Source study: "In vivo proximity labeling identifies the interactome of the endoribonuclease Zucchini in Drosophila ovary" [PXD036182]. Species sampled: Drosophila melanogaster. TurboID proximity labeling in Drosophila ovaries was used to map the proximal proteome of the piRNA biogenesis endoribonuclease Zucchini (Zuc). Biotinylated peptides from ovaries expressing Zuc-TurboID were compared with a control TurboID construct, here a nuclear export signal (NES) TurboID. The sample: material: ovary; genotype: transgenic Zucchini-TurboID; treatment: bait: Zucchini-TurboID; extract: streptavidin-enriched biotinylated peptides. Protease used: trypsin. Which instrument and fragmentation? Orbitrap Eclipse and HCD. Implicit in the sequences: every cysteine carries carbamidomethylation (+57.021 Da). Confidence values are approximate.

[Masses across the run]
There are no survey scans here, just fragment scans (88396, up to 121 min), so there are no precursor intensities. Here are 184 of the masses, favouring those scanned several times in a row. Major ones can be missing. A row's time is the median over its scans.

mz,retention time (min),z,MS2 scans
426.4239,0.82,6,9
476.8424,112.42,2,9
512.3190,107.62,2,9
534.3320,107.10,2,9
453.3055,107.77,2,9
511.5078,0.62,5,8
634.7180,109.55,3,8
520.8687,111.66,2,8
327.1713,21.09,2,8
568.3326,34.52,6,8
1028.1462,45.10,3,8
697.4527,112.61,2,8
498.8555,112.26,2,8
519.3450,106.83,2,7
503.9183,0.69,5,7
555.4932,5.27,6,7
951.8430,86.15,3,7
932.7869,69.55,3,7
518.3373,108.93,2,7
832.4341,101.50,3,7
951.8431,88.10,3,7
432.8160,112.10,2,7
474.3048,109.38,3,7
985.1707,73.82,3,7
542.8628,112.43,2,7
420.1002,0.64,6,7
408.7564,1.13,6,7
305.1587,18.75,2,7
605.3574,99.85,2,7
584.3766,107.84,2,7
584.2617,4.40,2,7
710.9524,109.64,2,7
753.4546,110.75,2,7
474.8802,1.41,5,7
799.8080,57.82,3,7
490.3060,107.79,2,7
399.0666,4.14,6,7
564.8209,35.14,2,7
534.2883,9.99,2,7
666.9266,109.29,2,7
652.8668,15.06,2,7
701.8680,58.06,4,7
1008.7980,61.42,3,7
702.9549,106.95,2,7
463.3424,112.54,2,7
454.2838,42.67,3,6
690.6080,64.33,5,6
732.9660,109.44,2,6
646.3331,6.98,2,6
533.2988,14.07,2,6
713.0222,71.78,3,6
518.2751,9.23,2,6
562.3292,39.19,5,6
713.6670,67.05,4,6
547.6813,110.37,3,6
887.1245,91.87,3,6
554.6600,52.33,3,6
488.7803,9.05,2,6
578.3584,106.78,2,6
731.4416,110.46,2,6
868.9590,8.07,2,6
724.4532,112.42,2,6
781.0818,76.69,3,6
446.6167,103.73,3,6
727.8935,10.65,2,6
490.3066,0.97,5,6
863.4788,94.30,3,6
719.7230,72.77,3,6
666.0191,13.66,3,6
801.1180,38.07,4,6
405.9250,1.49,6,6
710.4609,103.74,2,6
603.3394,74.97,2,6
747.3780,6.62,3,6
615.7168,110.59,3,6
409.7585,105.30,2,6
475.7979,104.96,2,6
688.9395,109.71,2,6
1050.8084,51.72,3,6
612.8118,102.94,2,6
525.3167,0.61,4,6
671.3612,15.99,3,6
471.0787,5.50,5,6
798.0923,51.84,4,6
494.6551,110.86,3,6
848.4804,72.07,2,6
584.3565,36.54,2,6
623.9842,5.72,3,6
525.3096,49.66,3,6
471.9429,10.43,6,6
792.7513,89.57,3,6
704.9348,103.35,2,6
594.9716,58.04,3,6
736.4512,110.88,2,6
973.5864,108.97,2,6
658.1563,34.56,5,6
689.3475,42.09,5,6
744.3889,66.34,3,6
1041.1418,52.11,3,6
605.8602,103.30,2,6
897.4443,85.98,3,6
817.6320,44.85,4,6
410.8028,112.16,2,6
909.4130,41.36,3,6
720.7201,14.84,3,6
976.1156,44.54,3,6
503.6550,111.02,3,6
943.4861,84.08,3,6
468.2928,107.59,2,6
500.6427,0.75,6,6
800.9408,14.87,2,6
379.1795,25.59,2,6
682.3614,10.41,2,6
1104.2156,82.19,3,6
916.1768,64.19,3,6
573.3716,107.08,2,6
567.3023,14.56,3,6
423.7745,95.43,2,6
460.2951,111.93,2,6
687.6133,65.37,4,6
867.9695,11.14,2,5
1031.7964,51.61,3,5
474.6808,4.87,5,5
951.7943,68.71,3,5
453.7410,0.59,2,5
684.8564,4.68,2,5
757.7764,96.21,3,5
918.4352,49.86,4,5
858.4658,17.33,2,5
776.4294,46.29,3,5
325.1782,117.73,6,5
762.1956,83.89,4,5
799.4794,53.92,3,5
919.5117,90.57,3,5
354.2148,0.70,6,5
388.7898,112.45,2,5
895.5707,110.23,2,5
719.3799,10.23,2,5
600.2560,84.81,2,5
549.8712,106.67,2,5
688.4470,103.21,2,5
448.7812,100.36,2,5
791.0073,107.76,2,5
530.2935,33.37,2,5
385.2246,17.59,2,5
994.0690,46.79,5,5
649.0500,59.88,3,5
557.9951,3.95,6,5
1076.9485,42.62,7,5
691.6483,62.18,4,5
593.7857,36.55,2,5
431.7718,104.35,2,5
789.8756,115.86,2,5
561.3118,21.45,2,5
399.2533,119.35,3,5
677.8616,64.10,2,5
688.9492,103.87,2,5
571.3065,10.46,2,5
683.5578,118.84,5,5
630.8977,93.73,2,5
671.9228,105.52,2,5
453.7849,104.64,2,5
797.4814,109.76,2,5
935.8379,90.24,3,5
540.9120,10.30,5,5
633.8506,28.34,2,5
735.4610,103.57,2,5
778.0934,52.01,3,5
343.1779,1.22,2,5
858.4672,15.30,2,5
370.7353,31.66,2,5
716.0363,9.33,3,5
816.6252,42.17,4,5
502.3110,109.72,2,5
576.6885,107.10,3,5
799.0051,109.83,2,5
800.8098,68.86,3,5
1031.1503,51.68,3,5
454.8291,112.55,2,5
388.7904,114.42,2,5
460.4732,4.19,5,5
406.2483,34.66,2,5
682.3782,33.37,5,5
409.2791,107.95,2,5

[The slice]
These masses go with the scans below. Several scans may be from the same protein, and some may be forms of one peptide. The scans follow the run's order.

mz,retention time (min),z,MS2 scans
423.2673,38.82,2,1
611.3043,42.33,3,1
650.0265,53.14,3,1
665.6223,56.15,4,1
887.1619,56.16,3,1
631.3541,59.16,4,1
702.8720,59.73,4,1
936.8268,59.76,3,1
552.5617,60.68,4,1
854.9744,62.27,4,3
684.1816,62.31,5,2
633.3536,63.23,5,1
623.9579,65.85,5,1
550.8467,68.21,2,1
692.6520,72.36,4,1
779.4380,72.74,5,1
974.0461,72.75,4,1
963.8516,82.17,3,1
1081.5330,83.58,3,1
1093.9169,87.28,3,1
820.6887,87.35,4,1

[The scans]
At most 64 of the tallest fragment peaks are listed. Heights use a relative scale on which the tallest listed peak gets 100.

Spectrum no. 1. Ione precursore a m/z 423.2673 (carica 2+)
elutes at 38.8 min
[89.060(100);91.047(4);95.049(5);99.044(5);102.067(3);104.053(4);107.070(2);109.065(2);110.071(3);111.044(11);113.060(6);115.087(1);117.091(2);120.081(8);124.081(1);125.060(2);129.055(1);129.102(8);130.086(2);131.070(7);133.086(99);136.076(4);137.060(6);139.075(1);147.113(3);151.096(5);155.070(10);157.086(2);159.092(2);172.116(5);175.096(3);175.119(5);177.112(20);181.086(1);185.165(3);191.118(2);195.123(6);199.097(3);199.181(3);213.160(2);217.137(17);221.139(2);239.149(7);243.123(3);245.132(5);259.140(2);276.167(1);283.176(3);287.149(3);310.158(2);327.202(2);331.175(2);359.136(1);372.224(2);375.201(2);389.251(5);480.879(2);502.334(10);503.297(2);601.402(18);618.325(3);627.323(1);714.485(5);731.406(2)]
Potential peptides: {"MLVLLTR": "99%"}
Fragment ions:
104.053 M immonium
175.119 y1
217.137 a2
245.132 b2
259.140 y2-NH3
276.167 y2
372.224 y3-NH3
389.251 y3
502.334 y4
601.402 y5
714.485 y6

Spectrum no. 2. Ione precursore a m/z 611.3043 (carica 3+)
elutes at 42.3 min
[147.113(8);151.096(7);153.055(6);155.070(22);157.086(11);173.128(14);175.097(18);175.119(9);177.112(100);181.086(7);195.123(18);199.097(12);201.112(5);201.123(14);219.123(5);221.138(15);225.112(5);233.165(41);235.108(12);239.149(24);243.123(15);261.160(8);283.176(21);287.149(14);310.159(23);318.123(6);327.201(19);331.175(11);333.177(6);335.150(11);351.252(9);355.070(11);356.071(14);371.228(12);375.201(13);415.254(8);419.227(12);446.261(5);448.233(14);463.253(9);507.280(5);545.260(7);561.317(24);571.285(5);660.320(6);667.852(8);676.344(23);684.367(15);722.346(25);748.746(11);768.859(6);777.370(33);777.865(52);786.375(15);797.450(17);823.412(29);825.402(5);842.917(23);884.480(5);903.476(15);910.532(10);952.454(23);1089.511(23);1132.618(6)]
Potential peptides: {"FLQK[Biotin]HEFDLICR": "90%"}
Fragment ions:
175.119 y1
233.165 a2
261.160 b2
318.123 y2-NH3
335.150 y2
448.233 y3
545.260 y8^2
561.317 y4
676.344 y5
722.346 y9^2
777.370 y10-H2O^2
777.865 y10-NH3^2
786.375 y10^2
823.412 y6
842.917 y11^2
952.454 y7
1089.511 y8

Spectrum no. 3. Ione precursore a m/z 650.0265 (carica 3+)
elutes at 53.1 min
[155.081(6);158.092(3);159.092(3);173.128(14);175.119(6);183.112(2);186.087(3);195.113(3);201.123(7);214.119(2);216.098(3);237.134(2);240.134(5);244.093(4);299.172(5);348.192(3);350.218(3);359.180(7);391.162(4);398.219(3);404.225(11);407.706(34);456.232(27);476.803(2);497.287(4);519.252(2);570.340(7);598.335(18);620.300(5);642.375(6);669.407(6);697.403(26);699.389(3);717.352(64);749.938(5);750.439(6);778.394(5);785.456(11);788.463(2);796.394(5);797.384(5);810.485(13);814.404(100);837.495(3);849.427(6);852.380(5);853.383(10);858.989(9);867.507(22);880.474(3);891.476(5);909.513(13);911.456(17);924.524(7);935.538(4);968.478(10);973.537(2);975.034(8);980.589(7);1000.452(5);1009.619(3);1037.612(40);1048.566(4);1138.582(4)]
Potential peptides: {"SLFLHVIGLGPPPTDTQR": "99%"}
Fragment ions:
155.081 int. GP
158.092 y1-NH3
173.128 a2
175.119 y1
183.112 b2-H2O
195.113 int. PP
201.123 b2
237.134 int. HV
348.192 b3
350.218 int. LHV
359.180 y6^2
398.219 int. FLH
404.225 y3
407.706 y7^2
456.232 y8^2
497.287 int. FLHV
519.252 y4
570.340 a5
598.335 b5
620.300 y5
669.407 a6
697.403 b6
717.352 y6
796.394 y7-H2O
797.384 y7-NH3
810.485 b7
814.404 y7
867.507 b8
911.456 y8
968.478 y9
980.589 b9
1009.619 a10
1037.612 b10
1138.582 y11

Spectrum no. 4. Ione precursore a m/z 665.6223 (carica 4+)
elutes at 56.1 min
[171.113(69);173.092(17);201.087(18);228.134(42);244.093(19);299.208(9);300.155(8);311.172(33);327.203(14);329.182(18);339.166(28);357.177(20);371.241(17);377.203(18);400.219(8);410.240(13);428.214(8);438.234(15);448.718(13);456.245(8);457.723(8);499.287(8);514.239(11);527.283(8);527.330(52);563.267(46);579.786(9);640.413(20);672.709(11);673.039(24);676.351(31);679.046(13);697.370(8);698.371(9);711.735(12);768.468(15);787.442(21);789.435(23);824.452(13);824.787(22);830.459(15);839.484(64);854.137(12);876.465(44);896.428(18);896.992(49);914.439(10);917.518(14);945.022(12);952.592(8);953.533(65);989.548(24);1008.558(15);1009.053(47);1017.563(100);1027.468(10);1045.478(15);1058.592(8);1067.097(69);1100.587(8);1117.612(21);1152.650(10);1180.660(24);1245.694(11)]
Potential peptides: {"VAEGGLVQLDYRIKQLSLLGETEK": "99%"}
Fragment ions:
171.113 b2
173.092 int. AE-CO
201.087 int. AE
228.134 int. VQ
244.093 int. EGG
300.155 b3
327.203 int. GGLV
329.182 a4
339.166 b4-H2O
357.177 b4
377.203 y3
456.245 int. VQLD
499.287 a6
527.283 b6
563.267 y5
676.351 y6
711.735 y18^3
787.442 y21^3
789.435 y7
830.459 y22^3
839.484 y14^2
854.137 y23^3
876.465 y8
896.992 y15^2
945.022 y16-NH3^2
953.533 y16^2
989.548 y9
1008.558 y17-H2O^2
1009.053 y17-NH3^2
1017.563 y17^2
1058.592 y18-NH3^2
1067.097 y18^2
1100.587 y10-NH3
1117.612 y10
1180.660 y21^2
1245.694 y11

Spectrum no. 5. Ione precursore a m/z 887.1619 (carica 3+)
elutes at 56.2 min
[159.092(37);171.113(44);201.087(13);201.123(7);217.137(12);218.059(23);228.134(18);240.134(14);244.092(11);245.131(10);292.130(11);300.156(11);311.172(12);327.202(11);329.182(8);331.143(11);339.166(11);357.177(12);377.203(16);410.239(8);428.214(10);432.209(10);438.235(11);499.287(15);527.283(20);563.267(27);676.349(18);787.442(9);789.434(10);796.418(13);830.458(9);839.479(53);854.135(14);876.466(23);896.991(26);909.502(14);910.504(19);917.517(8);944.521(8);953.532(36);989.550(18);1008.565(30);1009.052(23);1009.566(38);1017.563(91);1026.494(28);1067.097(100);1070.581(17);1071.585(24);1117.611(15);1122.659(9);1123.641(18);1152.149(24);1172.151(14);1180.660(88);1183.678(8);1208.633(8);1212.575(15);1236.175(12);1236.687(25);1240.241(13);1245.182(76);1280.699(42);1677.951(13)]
Same neutral mass as scan 4, in a different charge state and at about the same time. The peaks in common include that scan's y15^2, y16^2, y17^2, y18^2, y21^2, y21^3, y22^3 and y23^3.
Potential peptides: {"VAEGGLVQLDYRIKQLSLLGETEK": "99%"}
Fragment ions:
171.113 b2
201.087 int. AE
201.123 int. LS
228.134 int. VQ
244.092 int. EGG
300.156 b3
327.202 int. GGLV
329.182 a4
339.166 b4-H2O
357.177 b4
377.203 y3
499.287 a6
527.283 b6
563.267 y5
676.349 y6
787.442 y21^3
789.434 y7
830.458 y22^3
839.479 y14^2
854.135 y23^3
876.466 y8
896.991 y15^2
944.521 y16-H2O^2
953.532 y16^2
989.550 y9
1008.565 y17-H2O^2
1009.052 y17-NH3^2
1017.563 y17^2
1067.097 y18^2
1117.611 y10
1123.641 y19^2
1152.149 y20^2
1172.151 y21-NH3^2
1180.660 y21^2
1236.175 y22-H2O^2
1236.687 y22-H2O^2 iso1
1245.182 y22^2
1280.699 y23^2
1677.951 y14

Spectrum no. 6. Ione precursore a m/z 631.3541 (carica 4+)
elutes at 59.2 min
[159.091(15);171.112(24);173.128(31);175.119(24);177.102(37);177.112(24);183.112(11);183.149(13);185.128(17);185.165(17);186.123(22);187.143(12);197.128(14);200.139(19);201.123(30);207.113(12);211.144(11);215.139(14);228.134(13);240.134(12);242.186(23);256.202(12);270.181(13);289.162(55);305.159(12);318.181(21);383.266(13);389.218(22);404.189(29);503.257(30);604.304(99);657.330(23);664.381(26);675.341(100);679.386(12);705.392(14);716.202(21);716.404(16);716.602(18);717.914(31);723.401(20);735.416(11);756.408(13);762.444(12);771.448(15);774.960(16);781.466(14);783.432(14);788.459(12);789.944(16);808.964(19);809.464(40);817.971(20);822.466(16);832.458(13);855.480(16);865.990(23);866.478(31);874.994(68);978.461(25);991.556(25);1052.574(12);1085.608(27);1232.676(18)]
Potential peptides: {"AVFAKFPSLRVFALSNVATVDNR": "99%"}
Fragment ions:
171.112 b2
173.128 int. SL-CO
175.119 y1
183.112 int. SL-H2O
185.128 int. AL
200.139 int. AK
201.123 int. SL
289.162 y2
318.181 b3
389.218 b4
404.189 y3
503.257 y4
604.304 y5
657.330 y6-H2O
664.381 b6
675.341 y6
717.914 b13^2
783.432 b22^3
808.964 b15-H2O^2
809.464 b15-NH3^2
817.971 b15^2
865.990 b16-H2O^2
866.478 b16-NH3^2
874.994 b16^2

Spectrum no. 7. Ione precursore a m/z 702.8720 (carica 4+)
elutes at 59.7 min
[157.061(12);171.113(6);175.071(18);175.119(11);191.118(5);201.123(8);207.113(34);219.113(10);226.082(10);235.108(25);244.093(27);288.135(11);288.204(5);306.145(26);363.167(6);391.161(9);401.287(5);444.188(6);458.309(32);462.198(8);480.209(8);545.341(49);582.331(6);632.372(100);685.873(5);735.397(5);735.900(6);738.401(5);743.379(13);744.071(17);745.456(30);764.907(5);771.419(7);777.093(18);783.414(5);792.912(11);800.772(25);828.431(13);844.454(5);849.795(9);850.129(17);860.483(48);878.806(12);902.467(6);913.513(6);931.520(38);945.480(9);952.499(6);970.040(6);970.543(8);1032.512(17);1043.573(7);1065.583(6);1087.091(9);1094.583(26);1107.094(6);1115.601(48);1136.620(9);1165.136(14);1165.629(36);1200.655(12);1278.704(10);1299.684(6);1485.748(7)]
Potential peptides: {"SSSFAVGSFNYRKVLAYADLSSGILR": "99%"}
Fragment ions:
157.061 b2-H2O
171.113 int. AV
175.071 b2
175.119 y1
191.118 int. FA-CO
201.123 int. LS
207.113 int. SF-CO
219.113 int. FA
235.108 int. SF
244.093 b3-H2O
288.135 int. SFA-H2O
288.204 y2
306.145 int. SFA
391.161 b4-H2O
401.287 y3
458.309 y4
462.198 b5-H2O
480.209 b5
545.341 y5
632.372 y6
744.071 y20^3
745.456 y7
777.093 y21^3
800.772 y22^3
849.795 y23^3
850.129 y23^3 iso1
860.483 y8
913.513 y9-H2O
931.520 y9
970.040 y17^2
970.543 y17^2 iso1
1032.512 b19^2
1043.573 y18^2
1087.091 y19^2
1094.583 y10
1107.094 y20-NH3^2
1115.601 y20^2
1165.136 y21^2
1165.629 y11
1200.655 y22^2
1278.704 y12

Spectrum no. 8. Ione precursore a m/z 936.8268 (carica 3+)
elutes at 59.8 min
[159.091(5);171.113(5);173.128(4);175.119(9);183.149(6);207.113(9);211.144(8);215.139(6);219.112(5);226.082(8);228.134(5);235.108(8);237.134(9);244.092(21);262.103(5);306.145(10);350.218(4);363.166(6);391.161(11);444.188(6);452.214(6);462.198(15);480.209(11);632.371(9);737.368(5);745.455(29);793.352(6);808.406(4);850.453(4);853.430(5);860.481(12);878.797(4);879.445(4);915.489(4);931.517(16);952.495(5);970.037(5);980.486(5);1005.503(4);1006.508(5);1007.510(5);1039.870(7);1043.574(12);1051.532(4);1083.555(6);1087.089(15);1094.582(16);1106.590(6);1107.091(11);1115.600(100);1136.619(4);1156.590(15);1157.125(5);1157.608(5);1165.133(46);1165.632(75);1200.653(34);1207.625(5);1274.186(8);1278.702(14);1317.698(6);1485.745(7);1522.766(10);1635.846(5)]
Same neutral mass as scan 7, at another charge and at about the same time. Shared peaks include that scan's y10, y12, y17^2, y18^2, y19^2, y20^2, y21^2 and y22^2.
Potential peptides: {"SSSFAVGSFNYRKVLAYADLSSGILR": "99%"}
Fragment ions:
171.113 int. AV
175.119 y1
207.113 int. SF-CO
219.112 int. FA
228.134 int. AVG
235.108 int. SF
244.092 b3-H2O
262.103 b3
306.145 int. SFA
391.161 b4-H2O
452.214 a5
462.198 b5-H2O
480.209 b5
632.371 y6
745.455 y7
860.481 y8
931.517 y9
970.037 y17^2
1043.574 y18^2
1087.089 y19^2
1094.582 y10
1106.590 y20-H2O^2
1107.091 y20-NH3^2
1115.600 y20^2
1165.133 y21^2
1165.632 y21^2 iso1
1200.653 y22^2
1274.186 y23^2
1278.702 y12

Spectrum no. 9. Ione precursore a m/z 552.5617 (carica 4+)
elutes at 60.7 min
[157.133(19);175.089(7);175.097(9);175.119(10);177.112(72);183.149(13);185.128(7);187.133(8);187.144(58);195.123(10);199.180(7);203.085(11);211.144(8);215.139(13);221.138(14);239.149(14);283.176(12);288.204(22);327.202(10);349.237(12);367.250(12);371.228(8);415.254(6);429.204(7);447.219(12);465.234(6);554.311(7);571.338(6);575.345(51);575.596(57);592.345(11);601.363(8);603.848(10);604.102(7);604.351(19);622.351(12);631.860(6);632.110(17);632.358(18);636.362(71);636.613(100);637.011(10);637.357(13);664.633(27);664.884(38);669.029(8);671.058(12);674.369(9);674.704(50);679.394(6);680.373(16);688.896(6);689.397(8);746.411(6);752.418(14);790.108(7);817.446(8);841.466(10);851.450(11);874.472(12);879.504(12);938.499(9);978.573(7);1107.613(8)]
Potential peptides: {"MALPIASFAVVEVAKPHLGEK": "90%"}
Fragment ions:
175.089 a2
203.085 b2
554.311 y10^2
603.848 y11^2
680.373 y6
688.896 y13^2
689.397 y13^2 iso1
841.466 y16^2
879.504 y8
978.573 y9
1107.613 y10

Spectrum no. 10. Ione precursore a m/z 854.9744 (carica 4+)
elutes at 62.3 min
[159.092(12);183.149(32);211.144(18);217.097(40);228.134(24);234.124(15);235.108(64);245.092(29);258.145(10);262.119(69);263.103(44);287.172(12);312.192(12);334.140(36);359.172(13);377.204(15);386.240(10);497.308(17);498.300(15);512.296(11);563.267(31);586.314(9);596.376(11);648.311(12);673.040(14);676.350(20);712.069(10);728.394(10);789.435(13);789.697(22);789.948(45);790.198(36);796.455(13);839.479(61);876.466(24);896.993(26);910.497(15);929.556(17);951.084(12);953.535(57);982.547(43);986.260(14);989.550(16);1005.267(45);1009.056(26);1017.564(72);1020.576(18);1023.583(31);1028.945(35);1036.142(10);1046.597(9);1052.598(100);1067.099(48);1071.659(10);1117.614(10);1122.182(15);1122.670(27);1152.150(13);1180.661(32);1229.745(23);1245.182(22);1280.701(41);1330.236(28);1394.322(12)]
Relative to scan 5, this peptide measures about 757.40 Da heavier. Recurring here: that scan's y15^2, y16^2, y17^2, y18^2, y20^2, y21^2, y22^2 and y23^2.
Potential peptides: {"FNPITGKVAEGGLVQLDYRIKQLSLLGETEK": "99%"}
Fragment ions:
183.149 int. PI-CO
211.144 int. PI
228.134 int. VQ
234.124 a2
245.092 b2-NH3
258.145 y2-H2O
262.119 b2
287.172 int. TGK
312.192 int. PIT
359.172 b3
377.204 y3
386.240 int. TGKV
497.308 int. PITGK
563.267 y5
586.314 b12^2
596.376 int. PITGKV
676.350 y6
789.435 y7
789.697 y29^4
789.948 y29^4 iso1
790.198 y29^4 iso2
839.479 y14^2
876.466 y8
896.993 y15^2
953.535 y16^2
982.547 y27^3
989.550 y9
1009.056 y17-NH3^2
1017.564 y17^2
1052.598 y29^3
1067.099 y18^2
1117.614 y10
1152.150 y20^2
1180.661 y21^2
1245.182 y22^2
1280.701 y23^2
1330.236 y24^2

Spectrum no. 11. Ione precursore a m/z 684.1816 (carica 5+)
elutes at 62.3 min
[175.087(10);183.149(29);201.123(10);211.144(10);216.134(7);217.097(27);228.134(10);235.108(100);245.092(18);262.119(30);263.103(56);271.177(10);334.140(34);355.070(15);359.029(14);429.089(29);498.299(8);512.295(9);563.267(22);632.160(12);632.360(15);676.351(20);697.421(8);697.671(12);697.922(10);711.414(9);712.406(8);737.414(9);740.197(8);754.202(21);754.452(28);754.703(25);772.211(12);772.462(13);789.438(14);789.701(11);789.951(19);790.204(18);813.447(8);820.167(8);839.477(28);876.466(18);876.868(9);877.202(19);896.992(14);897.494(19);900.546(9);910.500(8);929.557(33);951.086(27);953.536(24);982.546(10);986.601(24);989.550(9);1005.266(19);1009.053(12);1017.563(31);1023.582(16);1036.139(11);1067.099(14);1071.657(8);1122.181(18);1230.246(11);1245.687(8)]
The same neutral mass as scan 10, in a different charge state and at about the same time. Shared peaks include that scan's y8, y9, y14^2, y15^2, y16^2, y17^2, y18^2 and y27^3.
Potential peptides: {"FNPITGKVAEGGLVQLDYRIKQLSLLGETEK": "90%"}
Fragment ions:
228.134 int. GGL
245.092 b2-NH3
262.119 b2
563.267 y5
676.351 y6
789.438 y7
839.477 y14^2
876.466 y8
896.992 y15^2
897.494 y15^2 iso1
953.536 y16^2
982.546 y27^3
989.550 y9
1009.053 y17-NH3^2
1017.563 y17^2
1067.099 y18^2

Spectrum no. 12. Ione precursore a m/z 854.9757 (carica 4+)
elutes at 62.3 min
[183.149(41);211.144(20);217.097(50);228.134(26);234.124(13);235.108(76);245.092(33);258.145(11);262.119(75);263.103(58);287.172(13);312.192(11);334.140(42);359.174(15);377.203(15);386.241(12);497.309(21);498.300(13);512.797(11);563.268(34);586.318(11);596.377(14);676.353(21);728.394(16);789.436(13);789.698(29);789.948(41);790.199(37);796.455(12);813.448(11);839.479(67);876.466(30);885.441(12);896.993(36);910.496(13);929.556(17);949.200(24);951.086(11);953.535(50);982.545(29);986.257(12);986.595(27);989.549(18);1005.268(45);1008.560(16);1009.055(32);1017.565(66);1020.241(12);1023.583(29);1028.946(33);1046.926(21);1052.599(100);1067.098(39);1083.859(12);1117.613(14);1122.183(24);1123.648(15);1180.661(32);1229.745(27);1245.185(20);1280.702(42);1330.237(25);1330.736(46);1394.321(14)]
Same neutral mass as scan 11, at another charge and at about the same time. The peaks in common include that scan's y8, y9, y14^2, y15^2, y16^2, y17^2, y18^2 and y27^3.
Potential peptides: {"FNPITGKVAEGGLVQLDYRIKQLSLLGETEK": "99%"}
Fragment ions:
183.149 int. PI-CO
211.144 int. PI
228.134 int. VQ
234.124 a2
245.092 b2-NH3
258.145 y2-H2O
262.119 b2
287.172 int. TGK
312.192 int. PIT
359.174 b3
377.203 y3
386.241 int. TGKV
497.309 int. PITGK
563.268 y5
596.377 int. PITGKV
676.353 y6
789.436 y7
789.698 y29^4
789.948 y29^4 iso1
790.199 y29^4 iso2
839.479 y14^2
876.466 y8
896.993 y15^2
953.535 y16^2
982.545 y27^3
989.549 y9
1008.560 y17-H2O^2
1009.055 y17-NH3^2
1017.565 y17^2
1020.241 y28^3
1052.599 y29^3
1067.098 y18^2
1117.613 y10
1123.648 y19^2
1180.661 y21^2
1245.185 y22^2
1280.702 y23^2
1330.237 y24^2
1330.736 y24^2 iso1

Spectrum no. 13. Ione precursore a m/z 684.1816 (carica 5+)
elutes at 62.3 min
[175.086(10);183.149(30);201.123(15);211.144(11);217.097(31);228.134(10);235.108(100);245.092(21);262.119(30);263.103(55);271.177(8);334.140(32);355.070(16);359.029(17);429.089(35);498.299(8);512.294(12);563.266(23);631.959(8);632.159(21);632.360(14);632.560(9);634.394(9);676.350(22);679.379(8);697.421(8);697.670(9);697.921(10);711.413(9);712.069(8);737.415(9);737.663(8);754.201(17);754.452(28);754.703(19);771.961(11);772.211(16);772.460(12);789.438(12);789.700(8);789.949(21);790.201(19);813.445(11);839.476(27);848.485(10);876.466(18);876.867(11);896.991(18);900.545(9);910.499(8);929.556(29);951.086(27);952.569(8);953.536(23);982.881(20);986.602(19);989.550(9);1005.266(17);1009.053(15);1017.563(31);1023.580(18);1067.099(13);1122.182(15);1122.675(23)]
The same precursor as scan 11 and at about the same time. The peaks in common include that scan's y7, y8, y9, y14^2, y15^2, y16^2, y17^2 and y18^2.
Potential peptides: {"FNPITGKVAEGGLVQLDYRIKQLSLLGETEK": "90%"}
Fragment ions:
228.134 int. GGL
245.092 b2-NH3
262.119 b2
563.266 y5
631.959 y29^5
632.159 y29^5 iso1
632.360 y29^5 iso2
632.560 y29^5 iso3
676.350 y6
789.438 y7
839.476 y14^2
876.466 y8
896.991 y15^2
953.536 y16^2
989.550 y9
1009.053 y17-NH3^2
1017.563 y17^2
1067.099 y18^2

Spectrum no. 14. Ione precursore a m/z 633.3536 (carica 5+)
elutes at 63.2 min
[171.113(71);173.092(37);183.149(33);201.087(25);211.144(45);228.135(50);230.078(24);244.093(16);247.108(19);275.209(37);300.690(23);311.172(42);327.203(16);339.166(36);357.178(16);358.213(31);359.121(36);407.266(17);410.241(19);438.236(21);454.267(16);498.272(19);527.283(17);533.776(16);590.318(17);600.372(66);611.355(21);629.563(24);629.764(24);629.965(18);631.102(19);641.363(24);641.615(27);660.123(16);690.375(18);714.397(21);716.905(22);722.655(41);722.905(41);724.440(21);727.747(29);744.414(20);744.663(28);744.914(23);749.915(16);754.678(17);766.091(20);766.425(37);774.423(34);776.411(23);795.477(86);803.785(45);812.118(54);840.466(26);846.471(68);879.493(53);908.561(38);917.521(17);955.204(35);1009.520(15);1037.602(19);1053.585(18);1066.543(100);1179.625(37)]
Compared with scan 5, this peptide measures about 503.27 Da heavier. Recurring here: that scan's b2, b4 and b6. Shifted by that mass, divided by the ion's charge: that scan's y5 to 1066.543 (y9 here), y6 to 1179.625 (y10 here), y21^3 to 955.204 (y25^3 here).
Potential peptides: {"VAEGGLVQLDYRIKQLSLLGETEKDFLK": "99%"}
Fragment ions:
171.113 b2
228.135 int. GGL
244.093 int. EGG
327.203 int. GGLV
339.166 b4-H2O
357.178 b4
407.266 y3
527.283 b6
533.776 y9^2
590.318 y10^2
690.375 y12^2
727.747 y18^3
766.091 y19^3
766.425 y19^3 iso1
803.785 y20^3
846.471 y21^3
879.493 y22^3
955.204 y25^3
1009.520 y8
1066.543 y9
1179.625 y10

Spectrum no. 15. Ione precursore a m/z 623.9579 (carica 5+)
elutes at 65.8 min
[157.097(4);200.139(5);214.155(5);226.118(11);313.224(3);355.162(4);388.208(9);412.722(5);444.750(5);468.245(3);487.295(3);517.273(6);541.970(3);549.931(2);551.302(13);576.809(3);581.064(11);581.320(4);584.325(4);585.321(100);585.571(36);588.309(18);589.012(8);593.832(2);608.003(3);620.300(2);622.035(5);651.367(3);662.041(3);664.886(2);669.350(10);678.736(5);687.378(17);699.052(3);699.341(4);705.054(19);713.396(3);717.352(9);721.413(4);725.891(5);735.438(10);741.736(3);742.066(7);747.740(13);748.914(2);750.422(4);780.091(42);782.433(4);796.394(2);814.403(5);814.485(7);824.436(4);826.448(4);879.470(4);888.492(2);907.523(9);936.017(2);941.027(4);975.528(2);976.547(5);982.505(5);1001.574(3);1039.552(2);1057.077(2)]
Potential peptides: {"RITTQAVQIRSLFLHVIGLGPPPTDTQR as its M+1 isotope": "55%"}
Fragment ions:
589.012 b15^3
620.300 y5
622.035 b16^3
678.736 b18^3
699.341 y6-H2O
717.352 y6
735.438 b20^3
782.433 y21^3
796.394 y7-H2O
814.403 y7
814.485 b14^2

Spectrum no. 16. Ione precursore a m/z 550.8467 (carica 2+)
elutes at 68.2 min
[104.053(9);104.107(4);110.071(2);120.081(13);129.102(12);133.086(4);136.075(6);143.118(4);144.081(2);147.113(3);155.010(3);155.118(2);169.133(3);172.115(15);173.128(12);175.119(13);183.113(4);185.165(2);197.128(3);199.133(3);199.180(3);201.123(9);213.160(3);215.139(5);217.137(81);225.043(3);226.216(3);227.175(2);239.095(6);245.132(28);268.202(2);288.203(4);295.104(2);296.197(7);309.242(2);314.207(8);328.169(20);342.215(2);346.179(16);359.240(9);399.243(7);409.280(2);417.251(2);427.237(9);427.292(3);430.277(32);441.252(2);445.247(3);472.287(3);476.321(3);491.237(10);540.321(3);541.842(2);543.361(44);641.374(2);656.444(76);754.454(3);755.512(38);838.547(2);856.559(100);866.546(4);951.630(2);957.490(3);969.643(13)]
Potential peptides: {"MLTVLLAALR": "99%"}
Fragment ions:
104.053 M immonium
173.128 int. TV-CO
175.119 y1
183.113 int. TV-H2O
185.165 int. VL-CO
197.128 int. LT-H2O
199.180 int. LL-CO
201.123 int. TV
213.160 int. VL
215.139 int. LT
217.137 a2
227.175 int. LL
245.132 b2
288.203 y2
296.197 int. LTV-H2O
314.207 int. LTV
328.169 b3-H2O
342.215 y3-NH3
346.179 b3
359.240 y3
417.251 a4
427.237 b4-H2O
427.292 int. LTVL
430.277 y4
445.247 b4
476.321 y9-H2O^2
540.321 b5-H2O
541.842 parent-H2O^2
543.361 y5
656.444 y6
755.512 y7
838.547 y8-H2O
856.559 y8
951.630 y9-H2O
969.643 y9

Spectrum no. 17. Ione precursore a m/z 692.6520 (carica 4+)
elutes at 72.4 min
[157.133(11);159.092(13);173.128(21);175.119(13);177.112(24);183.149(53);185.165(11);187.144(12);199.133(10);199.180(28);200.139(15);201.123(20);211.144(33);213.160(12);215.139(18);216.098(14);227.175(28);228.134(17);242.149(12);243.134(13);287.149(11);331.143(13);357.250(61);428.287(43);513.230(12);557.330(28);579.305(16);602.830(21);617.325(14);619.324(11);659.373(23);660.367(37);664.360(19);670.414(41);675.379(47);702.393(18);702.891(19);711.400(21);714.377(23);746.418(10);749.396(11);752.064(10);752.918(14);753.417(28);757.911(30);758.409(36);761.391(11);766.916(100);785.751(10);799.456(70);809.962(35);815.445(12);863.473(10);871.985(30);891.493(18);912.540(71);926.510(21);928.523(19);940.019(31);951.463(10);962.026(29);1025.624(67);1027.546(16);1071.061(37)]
Potential peptides: {"GLCLKSREIFLSQPILLELEAPLK": "99%"}
Fragment ions:
173.128 int. LS-CO
183.149 int. PI-CO
199.180 int. IL-CO
201.123 int. LS
211.144 int. PI
215.139 int. EI-CO
216.098 int. SQ
227.175 int. IL
243.134 int. EI
331.143 b3
357.250 y3
428.287 y4
557.330 y5
602.830 b10^2
659.373 b11^2
670.414 y6
702.891 b12^2
757.911 b13-H2O^2
758.409 b13-NH3^2
766.916 b13^2
799.456 y7
863.473 b15-NH3^2
871.985 b15^2
912.540 y8
928.523 b16^2
1025.624 y9

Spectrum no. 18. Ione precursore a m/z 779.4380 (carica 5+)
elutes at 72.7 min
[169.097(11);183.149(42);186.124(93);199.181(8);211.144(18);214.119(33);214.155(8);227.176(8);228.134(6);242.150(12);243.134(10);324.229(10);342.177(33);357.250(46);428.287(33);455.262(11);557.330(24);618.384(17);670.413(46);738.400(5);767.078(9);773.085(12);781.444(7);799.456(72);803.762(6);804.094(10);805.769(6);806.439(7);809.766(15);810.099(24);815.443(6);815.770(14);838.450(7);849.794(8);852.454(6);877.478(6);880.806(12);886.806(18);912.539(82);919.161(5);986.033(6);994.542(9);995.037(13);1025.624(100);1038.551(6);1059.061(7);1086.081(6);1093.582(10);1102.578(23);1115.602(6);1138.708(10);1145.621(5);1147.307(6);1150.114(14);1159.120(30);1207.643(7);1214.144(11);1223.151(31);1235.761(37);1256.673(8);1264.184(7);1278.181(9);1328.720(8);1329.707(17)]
Relative to scan 17, this peptide measures about 1125.57 Da heavier. Recurring here: that scan's y3, y4, y5, y6, y7, y8 and y9. Shifted by that mass, divided by the ion's charge: scan 17's b13^2 to 1329.707 (b23^2 here).
Potential peptides: {"NVQLSEGEIRGLCLKSREIFLSQPILLELEAPLK": "90%"}
Fragment ions:
169.097 int. AP
183.149 int. PI-CO
186.124 a2
199.181 int. IL-CO
211.144 int. PI
214.119 b2
214.155 int. QL-CO
227.176 int. IL
228.134 int. VQ
242.150 int. QL
243.134 int. EI
324.229 int. PIL
342.177 b3
357.250 y3
428.287 y4
455.262 b4
557.330 y5
618.384 y11^2
670.413 y6
781.444 y7-H2O
799.456 y7
886.806 b23^3
912.539 y8
919.161 b24^3
994.542 b26^3
1025.624 y9
1138.708 y10
1235.761 y11
1256.673 b22-H2O^2
1329.707 b23^2

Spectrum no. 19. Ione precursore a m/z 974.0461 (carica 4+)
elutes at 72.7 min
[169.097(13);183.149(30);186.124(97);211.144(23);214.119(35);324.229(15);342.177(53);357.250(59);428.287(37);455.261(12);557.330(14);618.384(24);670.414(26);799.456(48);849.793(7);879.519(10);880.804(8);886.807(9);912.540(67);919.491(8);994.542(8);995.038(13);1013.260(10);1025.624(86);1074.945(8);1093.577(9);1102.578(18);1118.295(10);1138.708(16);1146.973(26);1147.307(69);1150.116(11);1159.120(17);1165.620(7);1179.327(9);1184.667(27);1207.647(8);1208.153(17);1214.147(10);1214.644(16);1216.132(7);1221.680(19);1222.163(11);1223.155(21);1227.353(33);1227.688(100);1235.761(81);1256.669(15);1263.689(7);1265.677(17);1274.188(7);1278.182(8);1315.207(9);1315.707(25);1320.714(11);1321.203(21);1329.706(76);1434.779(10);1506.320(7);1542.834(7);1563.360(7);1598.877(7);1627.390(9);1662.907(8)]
The same neutral mass as scan 18, at another charge and at about the same time. Shared peaks include scan 18's y5, y6, y7, y8, y9, y10, y11 and y11^2.
Potential peptides: {"NVQLSEGEIRGLCLKSREIFLSQPILLELEAPLK": "90%"}
Fragment ions:
169.097 int. AP
183.149 int. PI-CO
186.124 a2
211.144 int. PI
214.119 b2
324.229 int. PIL
342.177 b3
357.250 y3
428.287 y4
455.261 b4
557.330 y5
618.384 y11^2
670.414 y6
799.456 y7
886.807 b23^3
912.540 y8
994.542 b26^3
1025.624 y9
1074.945 y28^3
1138.708 y10
1146.973 y30^3
1147.307 y30^3 iso1
1165.620 b20^2
1184.667 y31^3
1222.163 b21^2
1227.353 y32^3
1227.688 y32^3 iso1
1235.761 y11
1256.669 b22-H2O^2
1265.677 b22^2
1321.203 b23-NH3^2
1329.706 b23^2
1434.779 b25^2

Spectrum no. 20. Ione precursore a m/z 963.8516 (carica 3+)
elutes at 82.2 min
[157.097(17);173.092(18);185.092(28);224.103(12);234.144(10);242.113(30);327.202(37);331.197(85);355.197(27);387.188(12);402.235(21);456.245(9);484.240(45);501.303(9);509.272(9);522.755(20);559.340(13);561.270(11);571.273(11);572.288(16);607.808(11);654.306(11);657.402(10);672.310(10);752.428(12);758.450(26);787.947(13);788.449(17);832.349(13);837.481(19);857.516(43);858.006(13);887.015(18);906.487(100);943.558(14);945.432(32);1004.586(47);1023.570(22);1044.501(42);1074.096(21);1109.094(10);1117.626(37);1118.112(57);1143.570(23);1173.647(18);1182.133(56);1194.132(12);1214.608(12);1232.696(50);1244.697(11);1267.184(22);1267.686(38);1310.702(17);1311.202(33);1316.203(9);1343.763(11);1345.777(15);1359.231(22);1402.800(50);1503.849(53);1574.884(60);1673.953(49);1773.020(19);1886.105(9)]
Potential peptides: {"TAPSGLESTCLVVATGLDLFVTRVAPSK": "99%"}
Fragment ions:
157.097 y3-H2O^2
173.092 b2
185.092 int. PS
224.103 int. PSG-H2O
234.144 y2
242.113 int. PSG
331.197 y3
355.197 int. PSGL
387.188 int. SGLE
402.235 y4
484.240 int. PSGLE
501.303 y5
509.272 b6-H2O
559.340 y10^2
571.273 int. PSGLES
657.402 y6
752.428 y14^2
758.450 y7
787.947 y15^2
788.449 y15^2 iso1
837.481 y16^2
857.516 y8
887.015 y17^2
906.487 y26^3
943.558 y18^2
1004.586 y9
1023.570 y19^2
1074.096 y20^2
1109.094 y21-NH3^2
1182.133 y22^2
1232.696 y11
1267.184 y24^2
1267.686 y24^2 iso1
1310.702 y25^2
1311.202 y25^2 iso1
1345.777 y12
1359.231 y26^2
1402.800 y13
1503.849 y14
1574.884 y15
1673.953 y16
1773.020 y17
1886.105 y18

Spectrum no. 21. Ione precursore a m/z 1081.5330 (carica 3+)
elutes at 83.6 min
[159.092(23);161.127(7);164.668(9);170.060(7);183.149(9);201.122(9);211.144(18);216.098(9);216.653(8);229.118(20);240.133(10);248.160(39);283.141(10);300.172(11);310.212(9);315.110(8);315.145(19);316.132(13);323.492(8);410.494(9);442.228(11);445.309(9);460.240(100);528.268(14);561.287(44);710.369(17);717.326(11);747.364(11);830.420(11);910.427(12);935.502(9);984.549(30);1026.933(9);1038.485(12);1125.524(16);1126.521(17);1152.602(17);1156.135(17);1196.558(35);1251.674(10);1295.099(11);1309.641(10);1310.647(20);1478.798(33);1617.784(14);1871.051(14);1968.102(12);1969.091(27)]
Potential peptides: {"ENSGSLTVSQLSSDVIWQLASQYWTPDTK as its M+2 isotope": "90%"}
Fragment ions:
159.092 W immonium
201.122 int. SL
216.098 a2
248.160 y2
300.172 int. IW
315.145 int. WQ
442.228 y4-H2O
460.240 y4
561.287 y5
747.364 y6
910.427 y7
1038.485 y8
1125.524 y9
1126.521 y9 iso1
1196.558 y10
1309.641 y11
1310.647 y11 iso1
1617.784 b16

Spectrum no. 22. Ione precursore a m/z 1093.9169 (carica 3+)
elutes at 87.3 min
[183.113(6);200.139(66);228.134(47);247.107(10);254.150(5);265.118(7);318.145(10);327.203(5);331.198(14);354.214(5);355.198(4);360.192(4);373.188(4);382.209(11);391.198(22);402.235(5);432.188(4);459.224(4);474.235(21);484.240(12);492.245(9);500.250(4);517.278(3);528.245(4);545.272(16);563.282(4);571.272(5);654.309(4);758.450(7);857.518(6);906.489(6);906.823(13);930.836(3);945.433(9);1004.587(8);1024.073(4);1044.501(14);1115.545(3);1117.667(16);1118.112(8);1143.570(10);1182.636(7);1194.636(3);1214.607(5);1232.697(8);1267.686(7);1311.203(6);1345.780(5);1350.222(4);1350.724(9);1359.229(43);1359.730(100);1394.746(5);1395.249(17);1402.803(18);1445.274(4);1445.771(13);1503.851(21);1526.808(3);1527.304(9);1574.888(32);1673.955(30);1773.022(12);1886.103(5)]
Relative to scan 20, the neutral mass is about 390.20 Da heavier. Shared peaks include scan 20's y12, y13, y14, y15, y16, y17, y18 and y26^2. Moved by the same mass: that scan's b2 to 563.282 (b5 here).
Potential peptides: {"NIYTAPSGLESTCLVVATGLDLFVTRVAPSK": "99%"}
Fragment ions:
200.139 a2
228.134 b2
247.107 int. YT-H2O
265.118 int. YT
331.198 y3
355.198 int. PSGL
373.188 b3-H2O
391.198 b3
402.235 y4
474.235 b4-H2O
484.240 int. PSGLE
492.245 b4
545.272 b5-H2O
563.282 b5
571.272 int. PSGLES
758.450 y7
857.518 y8
1004.587 y9
1115.545 b11-H2O
1117.667 y10
1232.697 y11
1345.780 y12
1350.222 y26-H2O^2
1350.724 y26-NH3^2
1359.229 y26^2
1359.730 y26^2 iso1
1394.746 y27^2
1402.803 y13
1445.274 y28^2
1445.771 y28^2 iso1
1503.851 y14
1526.808 y29^2
1527.304 y29^2 iso1
1574.888 y15
1673.955 y16
1773.022 y17
1886.103 y18

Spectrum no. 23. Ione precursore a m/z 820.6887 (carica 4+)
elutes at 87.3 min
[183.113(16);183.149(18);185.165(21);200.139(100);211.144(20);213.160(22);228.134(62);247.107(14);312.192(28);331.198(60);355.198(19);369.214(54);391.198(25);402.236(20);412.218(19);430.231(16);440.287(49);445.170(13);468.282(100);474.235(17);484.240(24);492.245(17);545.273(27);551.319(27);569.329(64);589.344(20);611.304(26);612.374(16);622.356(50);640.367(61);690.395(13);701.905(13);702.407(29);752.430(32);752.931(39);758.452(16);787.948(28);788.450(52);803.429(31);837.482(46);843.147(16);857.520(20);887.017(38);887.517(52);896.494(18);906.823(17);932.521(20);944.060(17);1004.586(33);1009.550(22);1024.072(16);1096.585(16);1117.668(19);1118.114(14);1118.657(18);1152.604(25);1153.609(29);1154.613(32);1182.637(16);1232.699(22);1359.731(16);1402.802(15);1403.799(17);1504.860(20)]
Same neutral mass as scan 22, at another charge and at about the same time. Recurring here: scan 22's y3, y4, y7, y8, y9, y10, y11 and y13.
Potential peptides: {"NIYTAPSGLESTCLVVATGLDLFVTRVAPSK": "99%"}
Fragment ions:
185.165 int. LV-CO
200.139 a2
213.160 int. LV
228.134 b2
331.198 y3
355.198 int. PSGL
391.198 b3
402.236 y4
474.235 b4-H2O
484.240 int. PSGLE
492.245 b4
545.273 b5-H2O
701.905 y13^2
752.430 y14^2
752.931 y14^2 iso1
758.452 y7
787.948 y15^2
788.450 y15^2 iso1
837.482 y16^2
857.520 y8
887.017 y17^2
887.517 y17^2 iso1
1004.586 y9
1117.668 y10
1232.699 y11
1402.802 y13
1403.799 y13 iso1

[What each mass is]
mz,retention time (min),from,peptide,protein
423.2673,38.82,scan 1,MLVLLTR,EMC1
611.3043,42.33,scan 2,FLQK[Biotin]HEFDLICR,Pp1-87B (or a close relative)
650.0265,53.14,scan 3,SLFLHVIGLGPPPTDTQR,EMC1
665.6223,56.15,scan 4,VAEGGLVQLDYRIKQLSLLGETEK,EMC1
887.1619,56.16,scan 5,VAEGGLVQLDYRIKQLSLLGETEK,EMC1
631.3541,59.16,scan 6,AVFAKFPSLRVFALSNVATVDNR,salsa
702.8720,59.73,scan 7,SSSFAVGSFNYRKVLAYADLSSGILR,EMC1
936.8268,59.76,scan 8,SSSFAVGSFNYRKVLAYADLSSGILR,EMC1
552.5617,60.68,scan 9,MALPIASFAVVEVAKPHLGEK,salsa
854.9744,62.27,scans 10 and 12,FNPITGKVAEGGLVQLDYRIKQLSLLGETEK,EMC1
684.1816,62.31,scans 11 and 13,FNPITGKVAEGGLVQLDYRIKQLSLLGETEK,EMC1
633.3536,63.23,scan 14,VAEGGLVQLDYRIKQLSLLGETEKDFLK,EMC1
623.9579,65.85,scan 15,RITTQAVQIRSLFLHVIGLGPPPTDTQR as its M+1 isotope (uncertain),"EMC1, if the peptide is right"
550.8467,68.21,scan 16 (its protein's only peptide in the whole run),MLTVLLAALR,Oga (rests on one peptide)
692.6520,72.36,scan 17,GLCLKSREIFLSQPILLELEAPLK,Pp1-87B
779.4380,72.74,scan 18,NVQLSEGEIRGLCLKSREIFLSQPILLELEAPLK,Pp1-87B
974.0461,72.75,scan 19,NVQLSEGEIRGLCLKSREIFLSQPILLELEAPLK,Pp1-87B
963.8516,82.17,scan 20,TAPSGLESTCLVVATGLDLFVTRVAPSK,EMC1
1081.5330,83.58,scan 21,ENSGSLTVSQLSSDVIWQLASQYWTPDTK as its M+2 isotope,salsa
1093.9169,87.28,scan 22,NIYTAPSGLESTCLVVATGLDLFVTRVAPSK,EMC1
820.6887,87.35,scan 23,NIYTAPSGLESTCLVVATGLDLFVTRVAPSK,EMC1

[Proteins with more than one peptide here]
- Scans 1, 3, 4, 5, 7, 8, 10, 11, 12, 13, 14, 20, 22 and 23: 8 peptides of ER membrane protein complex subunit 1 (EMC1, Q9VHY6). These scans cover residues 273-298, 426-443, 456-462, 528-562 and 843-873 of its 915 residues. Scan 15 may belong here too.
- Scans 2, 17, 18 and 19: 3 peptides of Serine/threonine-protein phosphatase alpha-2 isoform (Pp1-87B, P12982). These scans cover residues 25-58 and 233-244 of its 302 residues. 1 of the peptides could also come from a close relative.
- Scans 6, 9 and 21: 3 peptides of RNA helicase aquarius (salsa, Q7KSN8). These scans cover residues 21-49, 353-375 and 525-545 of its 1486 residues.